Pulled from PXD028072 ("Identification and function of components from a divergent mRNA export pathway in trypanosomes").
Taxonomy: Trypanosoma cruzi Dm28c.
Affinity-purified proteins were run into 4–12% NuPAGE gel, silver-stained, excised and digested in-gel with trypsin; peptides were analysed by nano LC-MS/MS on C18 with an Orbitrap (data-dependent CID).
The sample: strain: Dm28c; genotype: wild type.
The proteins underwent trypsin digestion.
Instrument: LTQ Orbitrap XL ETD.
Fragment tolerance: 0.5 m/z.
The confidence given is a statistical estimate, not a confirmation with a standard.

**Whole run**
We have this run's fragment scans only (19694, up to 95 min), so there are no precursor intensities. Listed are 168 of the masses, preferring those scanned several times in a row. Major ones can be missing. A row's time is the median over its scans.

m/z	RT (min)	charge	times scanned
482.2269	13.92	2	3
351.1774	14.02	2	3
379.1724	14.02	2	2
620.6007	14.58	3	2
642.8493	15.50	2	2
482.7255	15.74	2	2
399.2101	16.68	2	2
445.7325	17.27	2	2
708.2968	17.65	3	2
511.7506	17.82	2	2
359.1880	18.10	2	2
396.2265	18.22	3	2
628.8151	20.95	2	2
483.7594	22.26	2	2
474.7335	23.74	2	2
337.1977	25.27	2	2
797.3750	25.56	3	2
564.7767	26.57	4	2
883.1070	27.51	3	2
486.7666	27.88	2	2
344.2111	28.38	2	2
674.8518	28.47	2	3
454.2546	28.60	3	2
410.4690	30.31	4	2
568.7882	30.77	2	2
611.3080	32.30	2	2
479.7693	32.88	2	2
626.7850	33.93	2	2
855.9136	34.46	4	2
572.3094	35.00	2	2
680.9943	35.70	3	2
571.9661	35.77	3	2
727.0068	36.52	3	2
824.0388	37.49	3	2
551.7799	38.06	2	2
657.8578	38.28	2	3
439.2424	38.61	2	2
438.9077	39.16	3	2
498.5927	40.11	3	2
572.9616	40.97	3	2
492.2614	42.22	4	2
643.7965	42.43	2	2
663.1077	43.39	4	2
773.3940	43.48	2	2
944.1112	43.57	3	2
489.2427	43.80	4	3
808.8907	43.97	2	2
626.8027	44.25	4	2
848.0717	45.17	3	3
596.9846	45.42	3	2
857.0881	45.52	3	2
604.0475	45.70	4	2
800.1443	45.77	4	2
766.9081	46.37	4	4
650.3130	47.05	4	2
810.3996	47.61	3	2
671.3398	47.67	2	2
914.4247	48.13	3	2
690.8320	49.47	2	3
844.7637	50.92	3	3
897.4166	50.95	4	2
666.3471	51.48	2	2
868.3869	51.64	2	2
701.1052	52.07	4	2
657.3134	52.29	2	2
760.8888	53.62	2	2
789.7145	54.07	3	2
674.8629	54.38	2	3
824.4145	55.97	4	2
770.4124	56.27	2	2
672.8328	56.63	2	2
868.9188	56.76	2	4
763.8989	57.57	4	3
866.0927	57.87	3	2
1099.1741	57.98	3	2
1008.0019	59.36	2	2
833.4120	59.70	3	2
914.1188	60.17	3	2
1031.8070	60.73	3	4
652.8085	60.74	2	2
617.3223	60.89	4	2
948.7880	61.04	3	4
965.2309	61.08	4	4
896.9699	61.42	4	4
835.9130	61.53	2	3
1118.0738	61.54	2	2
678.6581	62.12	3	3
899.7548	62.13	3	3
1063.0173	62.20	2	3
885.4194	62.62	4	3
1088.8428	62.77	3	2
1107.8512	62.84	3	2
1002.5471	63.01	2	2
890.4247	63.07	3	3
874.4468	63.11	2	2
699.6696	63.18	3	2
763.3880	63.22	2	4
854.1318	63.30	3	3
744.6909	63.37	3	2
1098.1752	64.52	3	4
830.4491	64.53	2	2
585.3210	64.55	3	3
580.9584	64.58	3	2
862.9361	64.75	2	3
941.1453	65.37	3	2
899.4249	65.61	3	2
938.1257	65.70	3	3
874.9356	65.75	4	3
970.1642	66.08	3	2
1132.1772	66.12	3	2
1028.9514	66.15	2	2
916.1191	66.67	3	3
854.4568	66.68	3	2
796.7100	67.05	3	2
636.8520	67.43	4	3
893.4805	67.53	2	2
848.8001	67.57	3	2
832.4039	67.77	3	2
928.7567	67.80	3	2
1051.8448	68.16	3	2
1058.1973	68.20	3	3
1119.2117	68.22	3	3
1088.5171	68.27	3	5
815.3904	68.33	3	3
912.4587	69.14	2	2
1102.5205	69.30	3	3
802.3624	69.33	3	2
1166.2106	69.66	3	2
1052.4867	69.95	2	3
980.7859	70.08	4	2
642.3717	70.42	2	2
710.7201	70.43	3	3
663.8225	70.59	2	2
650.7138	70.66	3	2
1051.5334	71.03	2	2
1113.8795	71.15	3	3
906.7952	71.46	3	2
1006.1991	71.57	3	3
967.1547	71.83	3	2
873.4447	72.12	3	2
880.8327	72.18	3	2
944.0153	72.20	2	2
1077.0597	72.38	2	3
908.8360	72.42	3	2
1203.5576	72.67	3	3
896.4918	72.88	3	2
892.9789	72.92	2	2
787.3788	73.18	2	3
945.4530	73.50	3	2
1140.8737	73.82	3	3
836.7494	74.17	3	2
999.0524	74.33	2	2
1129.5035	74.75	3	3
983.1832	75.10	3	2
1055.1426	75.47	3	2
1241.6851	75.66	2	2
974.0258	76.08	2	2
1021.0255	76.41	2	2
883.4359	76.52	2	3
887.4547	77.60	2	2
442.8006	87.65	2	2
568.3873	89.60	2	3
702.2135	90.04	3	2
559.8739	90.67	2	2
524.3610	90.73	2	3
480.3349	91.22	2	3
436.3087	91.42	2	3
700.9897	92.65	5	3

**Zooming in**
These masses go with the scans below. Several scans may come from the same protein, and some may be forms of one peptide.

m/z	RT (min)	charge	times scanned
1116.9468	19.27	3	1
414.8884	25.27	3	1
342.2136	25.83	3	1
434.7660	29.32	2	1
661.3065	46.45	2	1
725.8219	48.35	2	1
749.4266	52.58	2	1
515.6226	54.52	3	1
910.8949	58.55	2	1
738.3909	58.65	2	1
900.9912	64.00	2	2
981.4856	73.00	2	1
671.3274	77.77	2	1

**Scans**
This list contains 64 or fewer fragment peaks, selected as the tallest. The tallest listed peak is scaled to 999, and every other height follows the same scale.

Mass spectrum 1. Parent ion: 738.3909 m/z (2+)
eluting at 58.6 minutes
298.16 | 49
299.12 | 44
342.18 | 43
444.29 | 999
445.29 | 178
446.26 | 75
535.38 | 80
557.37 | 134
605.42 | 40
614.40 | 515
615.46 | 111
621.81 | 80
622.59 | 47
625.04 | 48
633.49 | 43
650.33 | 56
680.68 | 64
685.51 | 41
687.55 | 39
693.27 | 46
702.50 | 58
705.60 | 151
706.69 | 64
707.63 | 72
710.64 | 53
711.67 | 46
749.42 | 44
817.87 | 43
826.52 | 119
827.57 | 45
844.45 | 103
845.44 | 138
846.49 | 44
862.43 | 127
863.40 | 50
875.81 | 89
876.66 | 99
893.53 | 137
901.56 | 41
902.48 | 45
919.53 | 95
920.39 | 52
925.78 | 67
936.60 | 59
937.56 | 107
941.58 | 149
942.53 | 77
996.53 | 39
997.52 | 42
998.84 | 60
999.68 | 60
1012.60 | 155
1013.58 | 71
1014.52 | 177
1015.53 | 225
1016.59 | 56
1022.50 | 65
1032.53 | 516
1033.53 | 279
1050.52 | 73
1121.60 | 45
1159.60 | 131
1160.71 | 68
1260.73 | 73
Interpretation: NTTFADVIGIPEAK, very high
From: ATP-dependent zinc metallopeptidase (TCDM_05053, V5BP04)
Peak assignments: 444.29 y4; 445.29 y4 13C; 535.38 b5; 557.37 y5; 614.40 y6; 615.46 y6 13C; 650.33 b6; 749.42 b7; 826.52 y8; 827.57 y8 13C; 844.45 b8-H2O; 845.44 b8-NH3; 846.49 b8-NH3 13C; 862.43 b8; 863.40 b8 13C; 901.56 b9-H2O; 902.48 b9-NH3; 919.53 b9; 920.39 b9 13C; 941.58 y9; 942.53 y9 13C; 1012.60 y10; 1013.58 y10 13C; 1014.52 b10-H2O; 1015.53 b10-NH3; 1016.59 b10-NH3 13C; 1032.53 b10; 1033.53 b10 13C; 1159.60 y11; 1160.71 y11 13C; 1260.73 y12

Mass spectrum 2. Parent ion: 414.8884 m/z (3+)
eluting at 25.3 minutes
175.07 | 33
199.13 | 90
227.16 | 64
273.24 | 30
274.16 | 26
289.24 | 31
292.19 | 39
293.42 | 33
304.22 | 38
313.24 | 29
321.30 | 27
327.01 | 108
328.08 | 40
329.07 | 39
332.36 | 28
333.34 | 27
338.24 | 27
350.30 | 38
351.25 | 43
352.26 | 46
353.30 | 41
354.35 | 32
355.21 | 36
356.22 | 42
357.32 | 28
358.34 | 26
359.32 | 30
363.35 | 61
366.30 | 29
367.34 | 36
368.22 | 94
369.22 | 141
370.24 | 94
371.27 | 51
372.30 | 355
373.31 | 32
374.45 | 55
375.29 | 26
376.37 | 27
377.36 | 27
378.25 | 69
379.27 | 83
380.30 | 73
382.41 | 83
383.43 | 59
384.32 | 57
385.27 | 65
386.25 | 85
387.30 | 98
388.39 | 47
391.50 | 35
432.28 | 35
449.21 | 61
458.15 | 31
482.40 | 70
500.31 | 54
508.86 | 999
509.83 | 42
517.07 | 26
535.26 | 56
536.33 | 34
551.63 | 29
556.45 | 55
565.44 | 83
Interpretation: IITGDPNC[Carbamidomethyl]KPK, high
From: ATP-dependent zinc metallopeptidase (TCDM_05053, V5BP04)
Peak assignments: 199.13 a2; 372.30 y3; 373.31 y3 13C; 385.27 b4; 508.86 y9++; 565.44 y10++

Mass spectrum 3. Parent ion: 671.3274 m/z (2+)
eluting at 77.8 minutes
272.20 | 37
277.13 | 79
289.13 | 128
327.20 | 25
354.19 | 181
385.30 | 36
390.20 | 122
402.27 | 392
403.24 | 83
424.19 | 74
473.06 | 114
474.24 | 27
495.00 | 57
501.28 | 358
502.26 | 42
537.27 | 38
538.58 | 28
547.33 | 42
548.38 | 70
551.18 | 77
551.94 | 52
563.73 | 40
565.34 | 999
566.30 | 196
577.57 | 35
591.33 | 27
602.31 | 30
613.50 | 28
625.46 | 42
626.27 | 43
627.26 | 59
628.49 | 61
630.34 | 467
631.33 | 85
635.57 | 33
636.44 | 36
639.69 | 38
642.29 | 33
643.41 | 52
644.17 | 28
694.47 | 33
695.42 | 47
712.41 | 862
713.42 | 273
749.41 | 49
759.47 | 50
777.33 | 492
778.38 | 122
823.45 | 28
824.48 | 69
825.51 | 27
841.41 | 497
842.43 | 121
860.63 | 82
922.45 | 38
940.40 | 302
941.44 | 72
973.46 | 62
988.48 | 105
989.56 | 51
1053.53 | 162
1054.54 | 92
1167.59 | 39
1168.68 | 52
Interpretation: [Gln->pyro-Glu]-QELFEFYLNR, very high
From: ATP-dependent zinc metallopeptidase (TCDM_05053, V5BP04)
Peak assignments: 272.20 y2-NH3; 289.13 y2; 354.19 b3; 385.30 y3-NH3; 402.27 y3; 403.24 y3 13C; 501.28 b4; 502.26 b4 13C; 547.33 y4-H2O; 548.38 y4-NH3; 565.34 y4; 566.30 y4 13C; 602.31 a5; 630.34 b5; 631.33 b5 13C; 695.42 y5-NH3; 712.41 y5; 713.42 y5 13C; 749.41 a6; 777.33 b6; 778.38 b6 13C; 823.45 y6-H2O; 824.48 y6-NH3; 825.51 y6-NH3 13C; 841.41 y6; 842.43 y6 13C; 922.45 b7-H2O; 940.40 b7; 941.44 b7 13C; 988.48 y7; 989.56 y7 13C; 1053.53 b8; 1054.54 b8 13C; 1167.59 b9

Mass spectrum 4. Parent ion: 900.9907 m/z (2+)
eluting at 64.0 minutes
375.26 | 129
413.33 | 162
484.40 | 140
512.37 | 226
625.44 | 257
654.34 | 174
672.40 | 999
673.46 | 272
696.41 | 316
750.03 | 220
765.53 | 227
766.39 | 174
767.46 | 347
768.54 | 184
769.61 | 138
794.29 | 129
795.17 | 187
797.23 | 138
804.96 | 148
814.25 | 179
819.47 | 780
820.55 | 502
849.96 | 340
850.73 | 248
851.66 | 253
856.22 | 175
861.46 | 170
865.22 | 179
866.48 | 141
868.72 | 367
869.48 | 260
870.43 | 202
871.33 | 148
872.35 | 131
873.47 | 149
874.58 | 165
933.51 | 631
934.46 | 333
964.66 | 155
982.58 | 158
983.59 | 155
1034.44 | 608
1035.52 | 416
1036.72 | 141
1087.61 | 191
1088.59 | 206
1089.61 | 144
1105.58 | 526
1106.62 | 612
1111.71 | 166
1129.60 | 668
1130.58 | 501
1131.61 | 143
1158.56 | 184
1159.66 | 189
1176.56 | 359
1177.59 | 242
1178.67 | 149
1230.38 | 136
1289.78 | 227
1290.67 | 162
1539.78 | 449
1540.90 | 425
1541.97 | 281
Interpretation: EAIVVIAATNFPEAIDK, very high
From: ATP-dependent zinc metallopeptidase (TCDM_05053, V5BP04)
Peak assignments: 375.26 y3; 413.33 b4; 484.40 a5; 512.37 b5; 625.44 b6; 654.34 y6-H2O; 672.40 y6; 673.46 y6 13C; 696.41 b7; 767.46 b8; 768.54 b8 13C; 819.47 y7; 820.55 y7 13C; 933.51 y8; 934.46 y8 13C; 982.58 b10; 1034.44 y9; 1035.52 y9 13C; 1105.58 y10; 1111.71 b11-H2O; 1129.60 b11; 1130.58 b11 13C; 1158.56 y11-H2O; 1176.56 y11; 1177.59 y11 13C; 1289.78 y12; 1290.67 y12 13C; 1539.78 b15; 1540.90 b15 13C

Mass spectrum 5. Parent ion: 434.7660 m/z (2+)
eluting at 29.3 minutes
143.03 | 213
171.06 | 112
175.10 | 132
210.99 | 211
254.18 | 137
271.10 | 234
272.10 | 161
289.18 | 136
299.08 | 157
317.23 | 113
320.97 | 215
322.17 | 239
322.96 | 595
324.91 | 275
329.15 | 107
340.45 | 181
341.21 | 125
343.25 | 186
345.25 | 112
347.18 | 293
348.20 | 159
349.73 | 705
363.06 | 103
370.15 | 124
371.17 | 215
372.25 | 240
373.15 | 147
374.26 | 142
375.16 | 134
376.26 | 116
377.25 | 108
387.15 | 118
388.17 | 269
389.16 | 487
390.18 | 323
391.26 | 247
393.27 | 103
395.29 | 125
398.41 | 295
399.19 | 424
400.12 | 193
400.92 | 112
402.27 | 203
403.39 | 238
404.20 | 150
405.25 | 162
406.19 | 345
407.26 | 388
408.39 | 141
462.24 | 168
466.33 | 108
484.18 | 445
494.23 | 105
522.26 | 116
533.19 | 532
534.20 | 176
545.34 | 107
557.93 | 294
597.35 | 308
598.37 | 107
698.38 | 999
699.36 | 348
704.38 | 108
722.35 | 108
Interpretation: GITLHTVK, very high
From: Aminotransferase class IV (TCDM_04704, V5B0F3)
Peak assignments: 143.03 a2; 171.06 b2; 254.18 b3-H2O; 347.18 y3; 349.73 y6++; 406.19 y7++; 484.18 y4; 522.26 b5; 597.35 y5; 598.37 y5 13C; 698.38 y6; 699.36 y6 13C; 704.38 b7-H2O; 722.35 b7

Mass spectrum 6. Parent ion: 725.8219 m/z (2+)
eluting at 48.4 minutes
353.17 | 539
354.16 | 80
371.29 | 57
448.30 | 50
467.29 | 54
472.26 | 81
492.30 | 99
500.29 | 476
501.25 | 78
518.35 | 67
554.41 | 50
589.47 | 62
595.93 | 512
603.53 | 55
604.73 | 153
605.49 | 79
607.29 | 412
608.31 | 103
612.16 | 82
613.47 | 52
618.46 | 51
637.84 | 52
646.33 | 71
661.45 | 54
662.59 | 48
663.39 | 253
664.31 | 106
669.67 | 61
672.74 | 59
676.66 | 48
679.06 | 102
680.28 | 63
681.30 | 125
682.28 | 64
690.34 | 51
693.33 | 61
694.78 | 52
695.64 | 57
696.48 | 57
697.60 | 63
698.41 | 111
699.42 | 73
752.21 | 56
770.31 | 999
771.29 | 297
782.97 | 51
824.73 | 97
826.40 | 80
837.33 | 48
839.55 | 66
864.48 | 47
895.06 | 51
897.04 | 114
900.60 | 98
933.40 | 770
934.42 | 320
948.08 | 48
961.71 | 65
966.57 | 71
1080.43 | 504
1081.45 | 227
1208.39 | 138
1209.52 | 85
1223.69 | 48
Interpretation: EIQFYYDEESK, very high
From: Aminotransferase class IV (TCDM_04704, V5B0F3)
Peak assignments: 353.17 b3-H2O; 371.29 b3; 467.29 y7++; 492.30 y4; 500.29 b4-H2O; 518.35 b4; 595.93 y9-H2O++; 604.73 y9++; 607.29 y5; 608.31 y5 13C; 661.45 y10++; 663.39 b5-H2O; 681.30 b5; 682.28 b5 13C; 752.21 y6-H2O; 770.31 y6; 771.29 y6 13C; 826.40 b6-H2O; 933.40 y7; 934.42 y7 13C; 1080.43 y8; 1081.45 y8 13C; 1208.39 y9; 1209.52 y9 13C

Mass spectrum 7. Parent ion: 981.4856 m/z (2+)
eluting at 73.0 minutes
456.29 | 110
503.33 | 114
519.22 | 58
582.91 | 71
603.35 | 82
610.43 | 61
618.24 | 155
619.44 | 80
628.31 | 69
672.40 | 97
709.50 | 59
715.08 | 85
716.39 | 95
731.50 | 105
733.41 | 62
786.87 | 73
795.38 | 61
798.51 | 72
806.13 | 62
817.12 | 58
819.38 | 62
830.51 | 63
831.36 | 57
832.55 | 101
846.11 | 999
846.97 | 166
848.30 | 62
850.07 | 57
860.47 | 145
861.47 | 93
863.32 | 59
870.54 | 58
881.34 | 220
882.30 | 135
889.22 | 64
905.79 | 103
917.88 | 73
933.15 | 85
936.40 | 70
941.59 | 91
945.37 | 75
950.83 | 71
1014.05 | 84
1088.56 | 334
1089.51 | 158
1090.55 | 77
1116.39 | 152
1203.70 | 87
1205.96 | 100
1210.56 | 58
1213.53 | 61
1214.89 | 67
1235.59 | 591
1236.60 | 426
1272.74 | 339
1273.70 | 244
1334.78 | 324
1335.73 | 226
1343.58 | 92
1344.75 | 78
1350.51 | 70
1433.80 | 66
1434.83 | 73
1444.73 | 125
Interpretation: EAAPC[Carbamidomethyl]VVFIDEIDAIGSR, very high
From: ATP-dependent zinc metallopeptidase (TCDM_05053, V5BP04)
Peak assignments: 503.33 y5; 610.43 b6-H2O; 618.24 y6; 619.44 y6 13C; 628.31 b6; 709.50 b7-H2O; 731.50 y7; 846.11 y15++; 860.47 y8; 861.47 y8 13C; 881.34 y16++; 1088.56 y10; 1089.51 y10 13C; 1213.53 b11-H2O; 1235.59 y11; 1236.60 y11 13C; 1334.78 y12; 1335.73 y12 13C; 1433.80 y13; 1434.83 y13 13C

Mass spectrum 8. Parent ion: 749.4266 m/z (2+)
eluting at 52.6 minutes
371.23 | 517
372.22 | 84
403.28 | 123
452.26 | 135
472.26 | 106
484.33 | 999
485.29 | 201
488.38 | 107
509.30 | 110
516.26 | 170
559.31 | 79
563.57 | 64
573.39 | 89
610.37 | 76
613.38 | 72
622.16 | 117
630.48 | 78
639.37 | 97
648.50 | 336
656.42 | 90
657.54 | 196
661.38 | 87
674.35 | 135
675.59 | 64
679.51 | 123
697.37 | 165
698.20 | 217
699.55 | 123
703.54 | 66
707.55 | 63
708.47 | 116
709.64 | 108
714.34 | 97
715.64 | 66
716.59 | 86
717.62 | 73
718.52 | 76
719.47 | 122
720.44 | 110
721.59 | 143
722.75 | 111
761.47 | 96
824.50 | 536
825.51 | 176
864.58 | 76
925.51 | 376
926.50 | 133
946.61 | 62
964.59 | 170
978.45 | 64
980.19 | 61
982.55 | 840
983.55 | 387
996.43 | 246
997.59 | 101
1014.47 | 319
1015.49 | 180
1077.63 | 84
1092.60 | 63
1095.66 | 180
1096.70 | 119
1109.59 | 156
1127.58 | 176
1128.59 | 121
Interpretation: AIAM[Oxidation]LGTSPGVLPVR, very high
From: Aminotransferase class IV (TCDM_04704, V5B0F3)
Peak assignments: 371.23 y3; 372.22 y3 13C; 403.28 b4; 484.33 y4; 485.29 y4 13C; 488.38 a5; 516.26 b5; 573.39 b6; 648.50 y13-H2O++; 656.42 b7-H2O; 657.54 y13++; 674.35 b7; 761.47 b8; 824.50 y8; 825.51 y8 13C; 925.51 y9; 926.50 y9 13C; 964.59 y10-H2O; 982.55 y10; 983.55 y10 13C; 996.43 b11-H2O; 997.59 b11-H2O 13C; 1014.47 b11; 1015.49 b11 13C; 1077.63 y11-H2O; 1095.66 y11; 1096.70 y11 13C; 1109.59 b12-H2O; 1127.58 b12; 1128.59 b12 13C

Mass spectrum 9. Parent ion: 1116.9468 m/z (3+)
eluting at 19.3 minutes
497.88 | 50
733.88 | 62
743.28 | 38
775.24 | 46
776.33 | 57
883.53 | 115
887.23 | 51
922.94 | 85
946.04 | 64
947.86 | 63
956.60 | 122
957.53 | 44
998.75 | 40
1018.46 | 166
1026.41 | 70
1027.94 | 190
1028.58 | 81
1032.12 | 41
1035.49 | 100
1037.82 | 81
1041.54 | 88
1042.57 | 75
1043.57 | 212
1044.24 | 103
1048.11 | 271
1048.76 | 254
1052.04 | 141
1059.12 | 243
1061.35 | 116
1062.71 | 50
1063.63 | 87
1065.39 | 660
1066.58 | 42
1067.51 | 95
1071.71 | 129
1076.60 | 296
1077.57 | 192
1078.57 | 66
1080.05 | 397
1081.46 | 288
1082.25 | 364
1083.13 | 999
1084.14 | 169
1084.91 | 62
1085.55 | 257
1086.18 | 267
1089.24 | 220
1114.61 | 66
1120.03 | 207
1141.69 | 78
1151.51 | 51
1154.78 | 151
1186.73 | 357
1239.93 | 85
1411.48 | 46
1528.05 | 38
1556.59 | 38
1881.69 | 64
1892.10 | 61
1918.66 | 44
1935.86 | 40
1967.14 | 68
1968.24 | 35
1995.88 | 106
Interpretation: no peptide assigned

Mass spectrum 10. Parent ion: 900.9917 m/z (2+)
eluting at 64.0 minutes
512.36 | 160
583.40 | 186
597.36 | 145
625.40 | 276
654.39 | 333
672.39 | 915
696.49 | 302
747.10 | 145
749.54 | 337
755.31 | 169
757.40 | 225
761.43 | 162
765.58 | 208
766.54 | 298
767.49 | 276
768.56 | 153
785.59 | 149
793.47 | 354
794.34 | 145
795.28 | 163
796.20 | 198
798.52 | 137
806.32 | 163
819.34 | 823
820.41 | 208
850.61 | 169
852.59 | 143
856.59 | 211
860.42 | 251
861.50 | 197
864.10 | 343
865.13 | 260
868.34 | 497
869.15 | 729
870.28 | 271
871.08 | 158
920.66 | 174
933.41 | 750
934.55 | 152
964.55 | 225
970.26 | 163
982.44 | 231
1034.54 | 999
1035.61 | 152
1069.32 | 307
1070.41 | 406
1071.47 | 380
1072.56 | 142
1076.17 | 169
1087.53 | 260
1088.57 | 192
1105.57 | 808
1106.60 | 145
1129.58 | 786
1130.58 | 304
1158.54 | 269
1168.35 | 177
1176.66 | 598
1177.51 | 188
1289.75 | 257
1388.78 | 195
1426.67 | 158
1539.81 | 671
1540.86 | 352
Same precursor as scan 4 and at about the same time. The peaks in common include scan 4's b15, y6, y7, y8, y9, y10, y11 and y12.
Interpretation: EAIVVIAATNFPEAIDK, very high
From: ATP-dependent zinc metallopeptidase (TCDM_05053, V5BP04)
Peak assignments: 512.36 b5; 597.36 a6; 625.40 b6; 654.39 y6-H2O; 672.39 y6; 696.49 b7; 819.34 y7; 820.41 y7 13C; 850.61 b9-H2O; 933.41 y8; 934.55 y8 13C; 964.55 b10-H2O; 982.44 b10; 1034.54 y9; 1035.61 y9 13C; 1087.53 y10-H2O; 1105.57 y10; 1106.60 y10 13C; 1129.58 b11; 1130.58 b11 13C; 1158.54 y11-H2O; 1176.66 y11; 1177.51 y11 13C; 1289.75 y12; 1388.78 y13; 1426.67 b14; 1539.81 b15; 1540.86 b15 13C

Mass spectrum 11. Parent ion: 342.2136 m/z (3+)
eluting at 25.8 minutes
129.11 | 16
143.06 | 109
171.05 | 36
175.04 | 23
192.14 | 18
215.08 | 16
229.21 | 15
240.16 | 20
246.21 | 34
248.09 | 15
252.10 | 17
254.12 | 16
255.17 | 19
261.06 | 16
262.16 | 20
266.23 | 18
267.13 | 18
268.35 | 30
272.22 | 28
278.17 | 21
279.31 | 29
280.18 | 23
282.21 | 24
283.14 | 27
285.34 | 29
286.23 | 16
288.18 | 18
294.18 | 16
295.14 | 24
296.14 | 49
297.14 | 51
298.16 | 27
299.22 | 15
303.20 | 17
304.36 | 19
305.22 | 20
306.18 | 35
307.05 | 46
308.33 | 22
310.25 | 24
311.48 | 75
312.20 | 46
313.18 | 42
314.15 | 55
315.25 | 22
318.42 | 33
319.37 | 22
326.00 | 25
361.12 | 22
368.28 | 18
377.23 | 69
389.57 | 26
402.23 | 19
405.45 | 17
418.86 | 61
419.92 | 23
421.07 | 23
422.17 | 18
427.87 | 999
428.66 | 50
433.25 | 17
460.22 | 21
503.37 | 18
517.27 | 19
Interpretation: GITLHTVKR, very high
From: Aminotransferase class IV (TCDM_04704, V5B0F3)
Peak assignments: 143.06 a2; 171.05 b2; 175.04 y1; 272.22 b3; 427.87 y7++

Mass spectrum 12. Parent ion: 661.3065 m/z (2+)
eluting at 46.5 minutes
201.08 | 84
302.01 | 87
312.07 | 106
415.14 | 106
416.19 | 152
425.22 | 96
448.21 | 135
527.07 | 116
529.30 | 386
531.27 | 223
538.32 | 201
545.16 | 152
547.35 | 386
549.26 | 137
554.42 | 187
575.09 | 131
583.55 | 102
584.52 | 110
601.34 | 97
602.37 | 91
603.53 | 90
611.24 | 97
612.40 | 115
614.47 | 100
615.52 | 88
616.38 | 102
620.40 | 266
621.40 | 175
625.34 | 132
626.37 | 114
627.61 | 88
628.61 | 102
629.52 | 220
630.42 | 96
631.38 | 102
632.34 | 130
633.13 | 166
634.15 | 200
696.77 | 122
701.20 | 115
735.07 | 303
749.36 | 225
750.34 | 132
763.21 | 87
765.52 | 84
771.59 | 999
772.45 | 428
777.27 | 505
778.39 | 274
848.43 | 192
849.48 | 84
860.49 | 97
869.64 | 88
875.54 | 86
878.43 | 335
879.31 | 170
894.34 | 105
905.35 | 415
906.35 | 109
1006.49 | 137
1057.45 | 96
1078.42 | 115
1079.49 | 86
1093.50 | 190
Interpretation: DISTGAMDDLQR, very high
From: ATP-dependent zinc metallopeptidase (TCDM_05053, V5BP04)
Peak assignments: 201.08 a2; 416.19 y3; 531.27 y4; 545.16 b6; 547.35 y10++; 777.27 y6; 778.39 y6 13C; 848.43 y7; 849.48 y7 13C; 905.35 y8; 1006.49 y9; 1093.50 y10

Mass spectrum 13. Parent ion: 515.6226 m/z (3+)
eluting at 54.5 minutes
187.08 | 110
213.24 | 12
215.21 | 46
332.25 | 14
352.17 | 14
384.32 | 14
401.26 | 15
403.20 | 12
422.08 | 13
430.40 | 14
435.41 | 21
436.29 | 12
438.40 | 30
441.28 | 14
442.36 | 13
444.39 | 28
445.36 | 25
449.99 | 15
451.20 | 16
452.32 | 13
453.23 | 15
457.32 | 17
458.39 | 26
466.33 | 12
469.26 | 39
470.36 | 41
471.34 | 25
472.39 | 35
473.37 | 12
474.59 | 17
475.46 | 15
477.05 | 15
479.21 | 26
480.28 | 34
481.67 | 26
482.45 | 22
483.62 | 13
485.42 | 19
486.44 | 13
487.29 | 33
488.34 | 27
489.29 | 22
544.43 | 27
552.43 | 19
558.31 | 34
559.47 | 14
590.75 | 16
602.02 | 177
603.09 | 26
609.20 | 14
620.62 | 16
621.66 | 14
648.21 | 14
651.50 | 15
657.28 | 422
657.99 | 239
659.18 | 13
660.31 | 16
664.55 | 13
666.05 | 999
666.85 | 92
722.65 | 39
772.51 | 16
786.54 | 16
Interpretation: TLQDSIDDVLIGKK, very high
From: ATP-dependent zinc metallopeptidase (TCDM_05053, V5BP04)
Peak assignments: 187.08 a2; 215.21 b2; 458.39 b4; 544.43 y10++; 558.31 y5; 559.47 y5 13C; 602.02 y11++; 657.28 y6; 666.05 y12++; 722.65 y13++

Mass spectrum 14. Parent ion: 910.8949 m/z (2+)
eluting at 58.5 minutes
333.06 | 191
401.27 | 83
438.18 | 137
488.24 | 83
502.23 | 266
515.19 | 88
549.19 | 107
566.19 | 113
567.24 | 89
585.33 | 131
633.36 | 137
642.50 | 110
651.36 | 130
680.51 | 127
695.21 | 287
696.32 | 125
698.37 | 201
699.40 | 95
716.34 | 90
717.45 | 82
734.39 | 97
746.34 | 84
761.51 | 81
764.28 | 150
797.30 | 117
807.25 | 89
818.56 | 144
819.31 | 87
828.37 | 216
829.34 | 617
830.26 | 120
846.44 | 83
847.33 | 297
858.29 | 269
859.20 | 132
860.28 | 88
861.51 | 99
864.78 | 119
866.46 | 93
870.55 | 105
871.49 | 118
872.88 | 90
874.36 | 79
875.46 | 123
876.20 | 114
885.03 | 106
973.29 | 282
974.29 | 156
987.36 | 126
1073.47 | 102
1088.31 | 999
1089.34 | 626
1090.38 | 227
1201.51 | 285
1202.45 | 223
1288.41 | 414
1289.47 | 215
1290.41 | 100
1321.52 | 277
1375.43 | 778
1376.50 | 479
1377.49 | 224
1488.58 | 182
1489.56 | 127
Interpretation: ANFISSLDDYEQC[Carbamidomethyl]MK, very high
From: Aminotransferase class IV (TCDM_04704, V5B0F3)
Peak assignments: 333.06 b3; 438.18 y3; 515.19 b5-H2O; 549.19 y4-NH3; 566.19 y4; 695.21 y5; 696.32 y5 13C; 716.34 b7-NH3; 818.56 y13++; 858.29 y6; 859.20 y6 13C; 875.46 y14++; 973.29 y7; 974.29 y7 13C; 1088.31 y8; 1089.34 y8 13C; 1201.51 y9; 1202.45 y9 13C; 1288.41 y10; 1289.47 y10 13C; 1375.43 y11; 1376.50 y11 13C; 1488.58 y12; 1489.56 y12 13C

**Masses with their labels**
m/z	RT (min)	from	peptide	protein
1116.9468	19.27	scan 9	unlabelled	-
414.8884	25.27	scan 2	IITGDPNC[Carbamidomethyl]KPK	ATP-dependent zinc metallopeptidase (V5BP04)
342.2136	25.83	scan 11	GITLHTVKR	Aminotransferase class IV (V5B0F3)
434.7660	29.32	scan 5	GITLHTVK	Aminotransferase class IV (V5B0F3)
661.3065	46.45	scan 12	DISTGAMDDLQR	ATP-dependent zinc metallopeptidase (V5BP04)
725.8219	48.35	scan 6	EIQFYYDEESK	Aminotransferase class IV (V5B0F3)
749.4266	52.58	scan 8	AIAM[Oxidation]LGTSPGVLPVR	Aminotransferase class IV (V5B0F3)
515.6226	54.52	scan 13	TLQDSIDDVLIGKK	ATP-dependent zinc metallopeptidase (V5BP04)
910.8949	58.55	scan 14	ANFISSLDDYEQC[Carbamidomethyl]MK	Aminotransferase class IV (V5B0F3)
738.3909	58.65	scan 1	NTTFADVIGIPEAK	ATP-dependent zinc metallopeptidase (V5BP04)
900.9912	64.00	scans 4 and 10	EAIVVIAATNFPEAIDK	ATP-dependent zinc metallopeptidase (V5BP04)
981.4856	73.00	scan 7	EAAPC[Carbamidomethyl]VVFIDEIDAIGSR	ATP-dependent zinc metallopeptidase (V5BP04)
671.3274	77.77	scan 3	[Gln->pyro-Glu]-QELFEFYLNR	ATP-dependent zinc metallopeptidase (V5BP04)

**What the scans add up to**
- Scans 1, 2, 3, 4, 7, 10, 12 and 13: 7 peptides of ATP-dependent zinc metallopeptidase (TCDM_05053, V5BP04). These scans cover residues 177-190, 271-288, 321-337, 360-380, 475-488 and 572-583 of its 684 residues.
- Scans 5, 6, 8, 11 and 14: 5 peptides of Aminotransferase class IV (TCDM_04704, V5B0F3). These scans cover residues 353-361 and 386-426 of its 469 residues.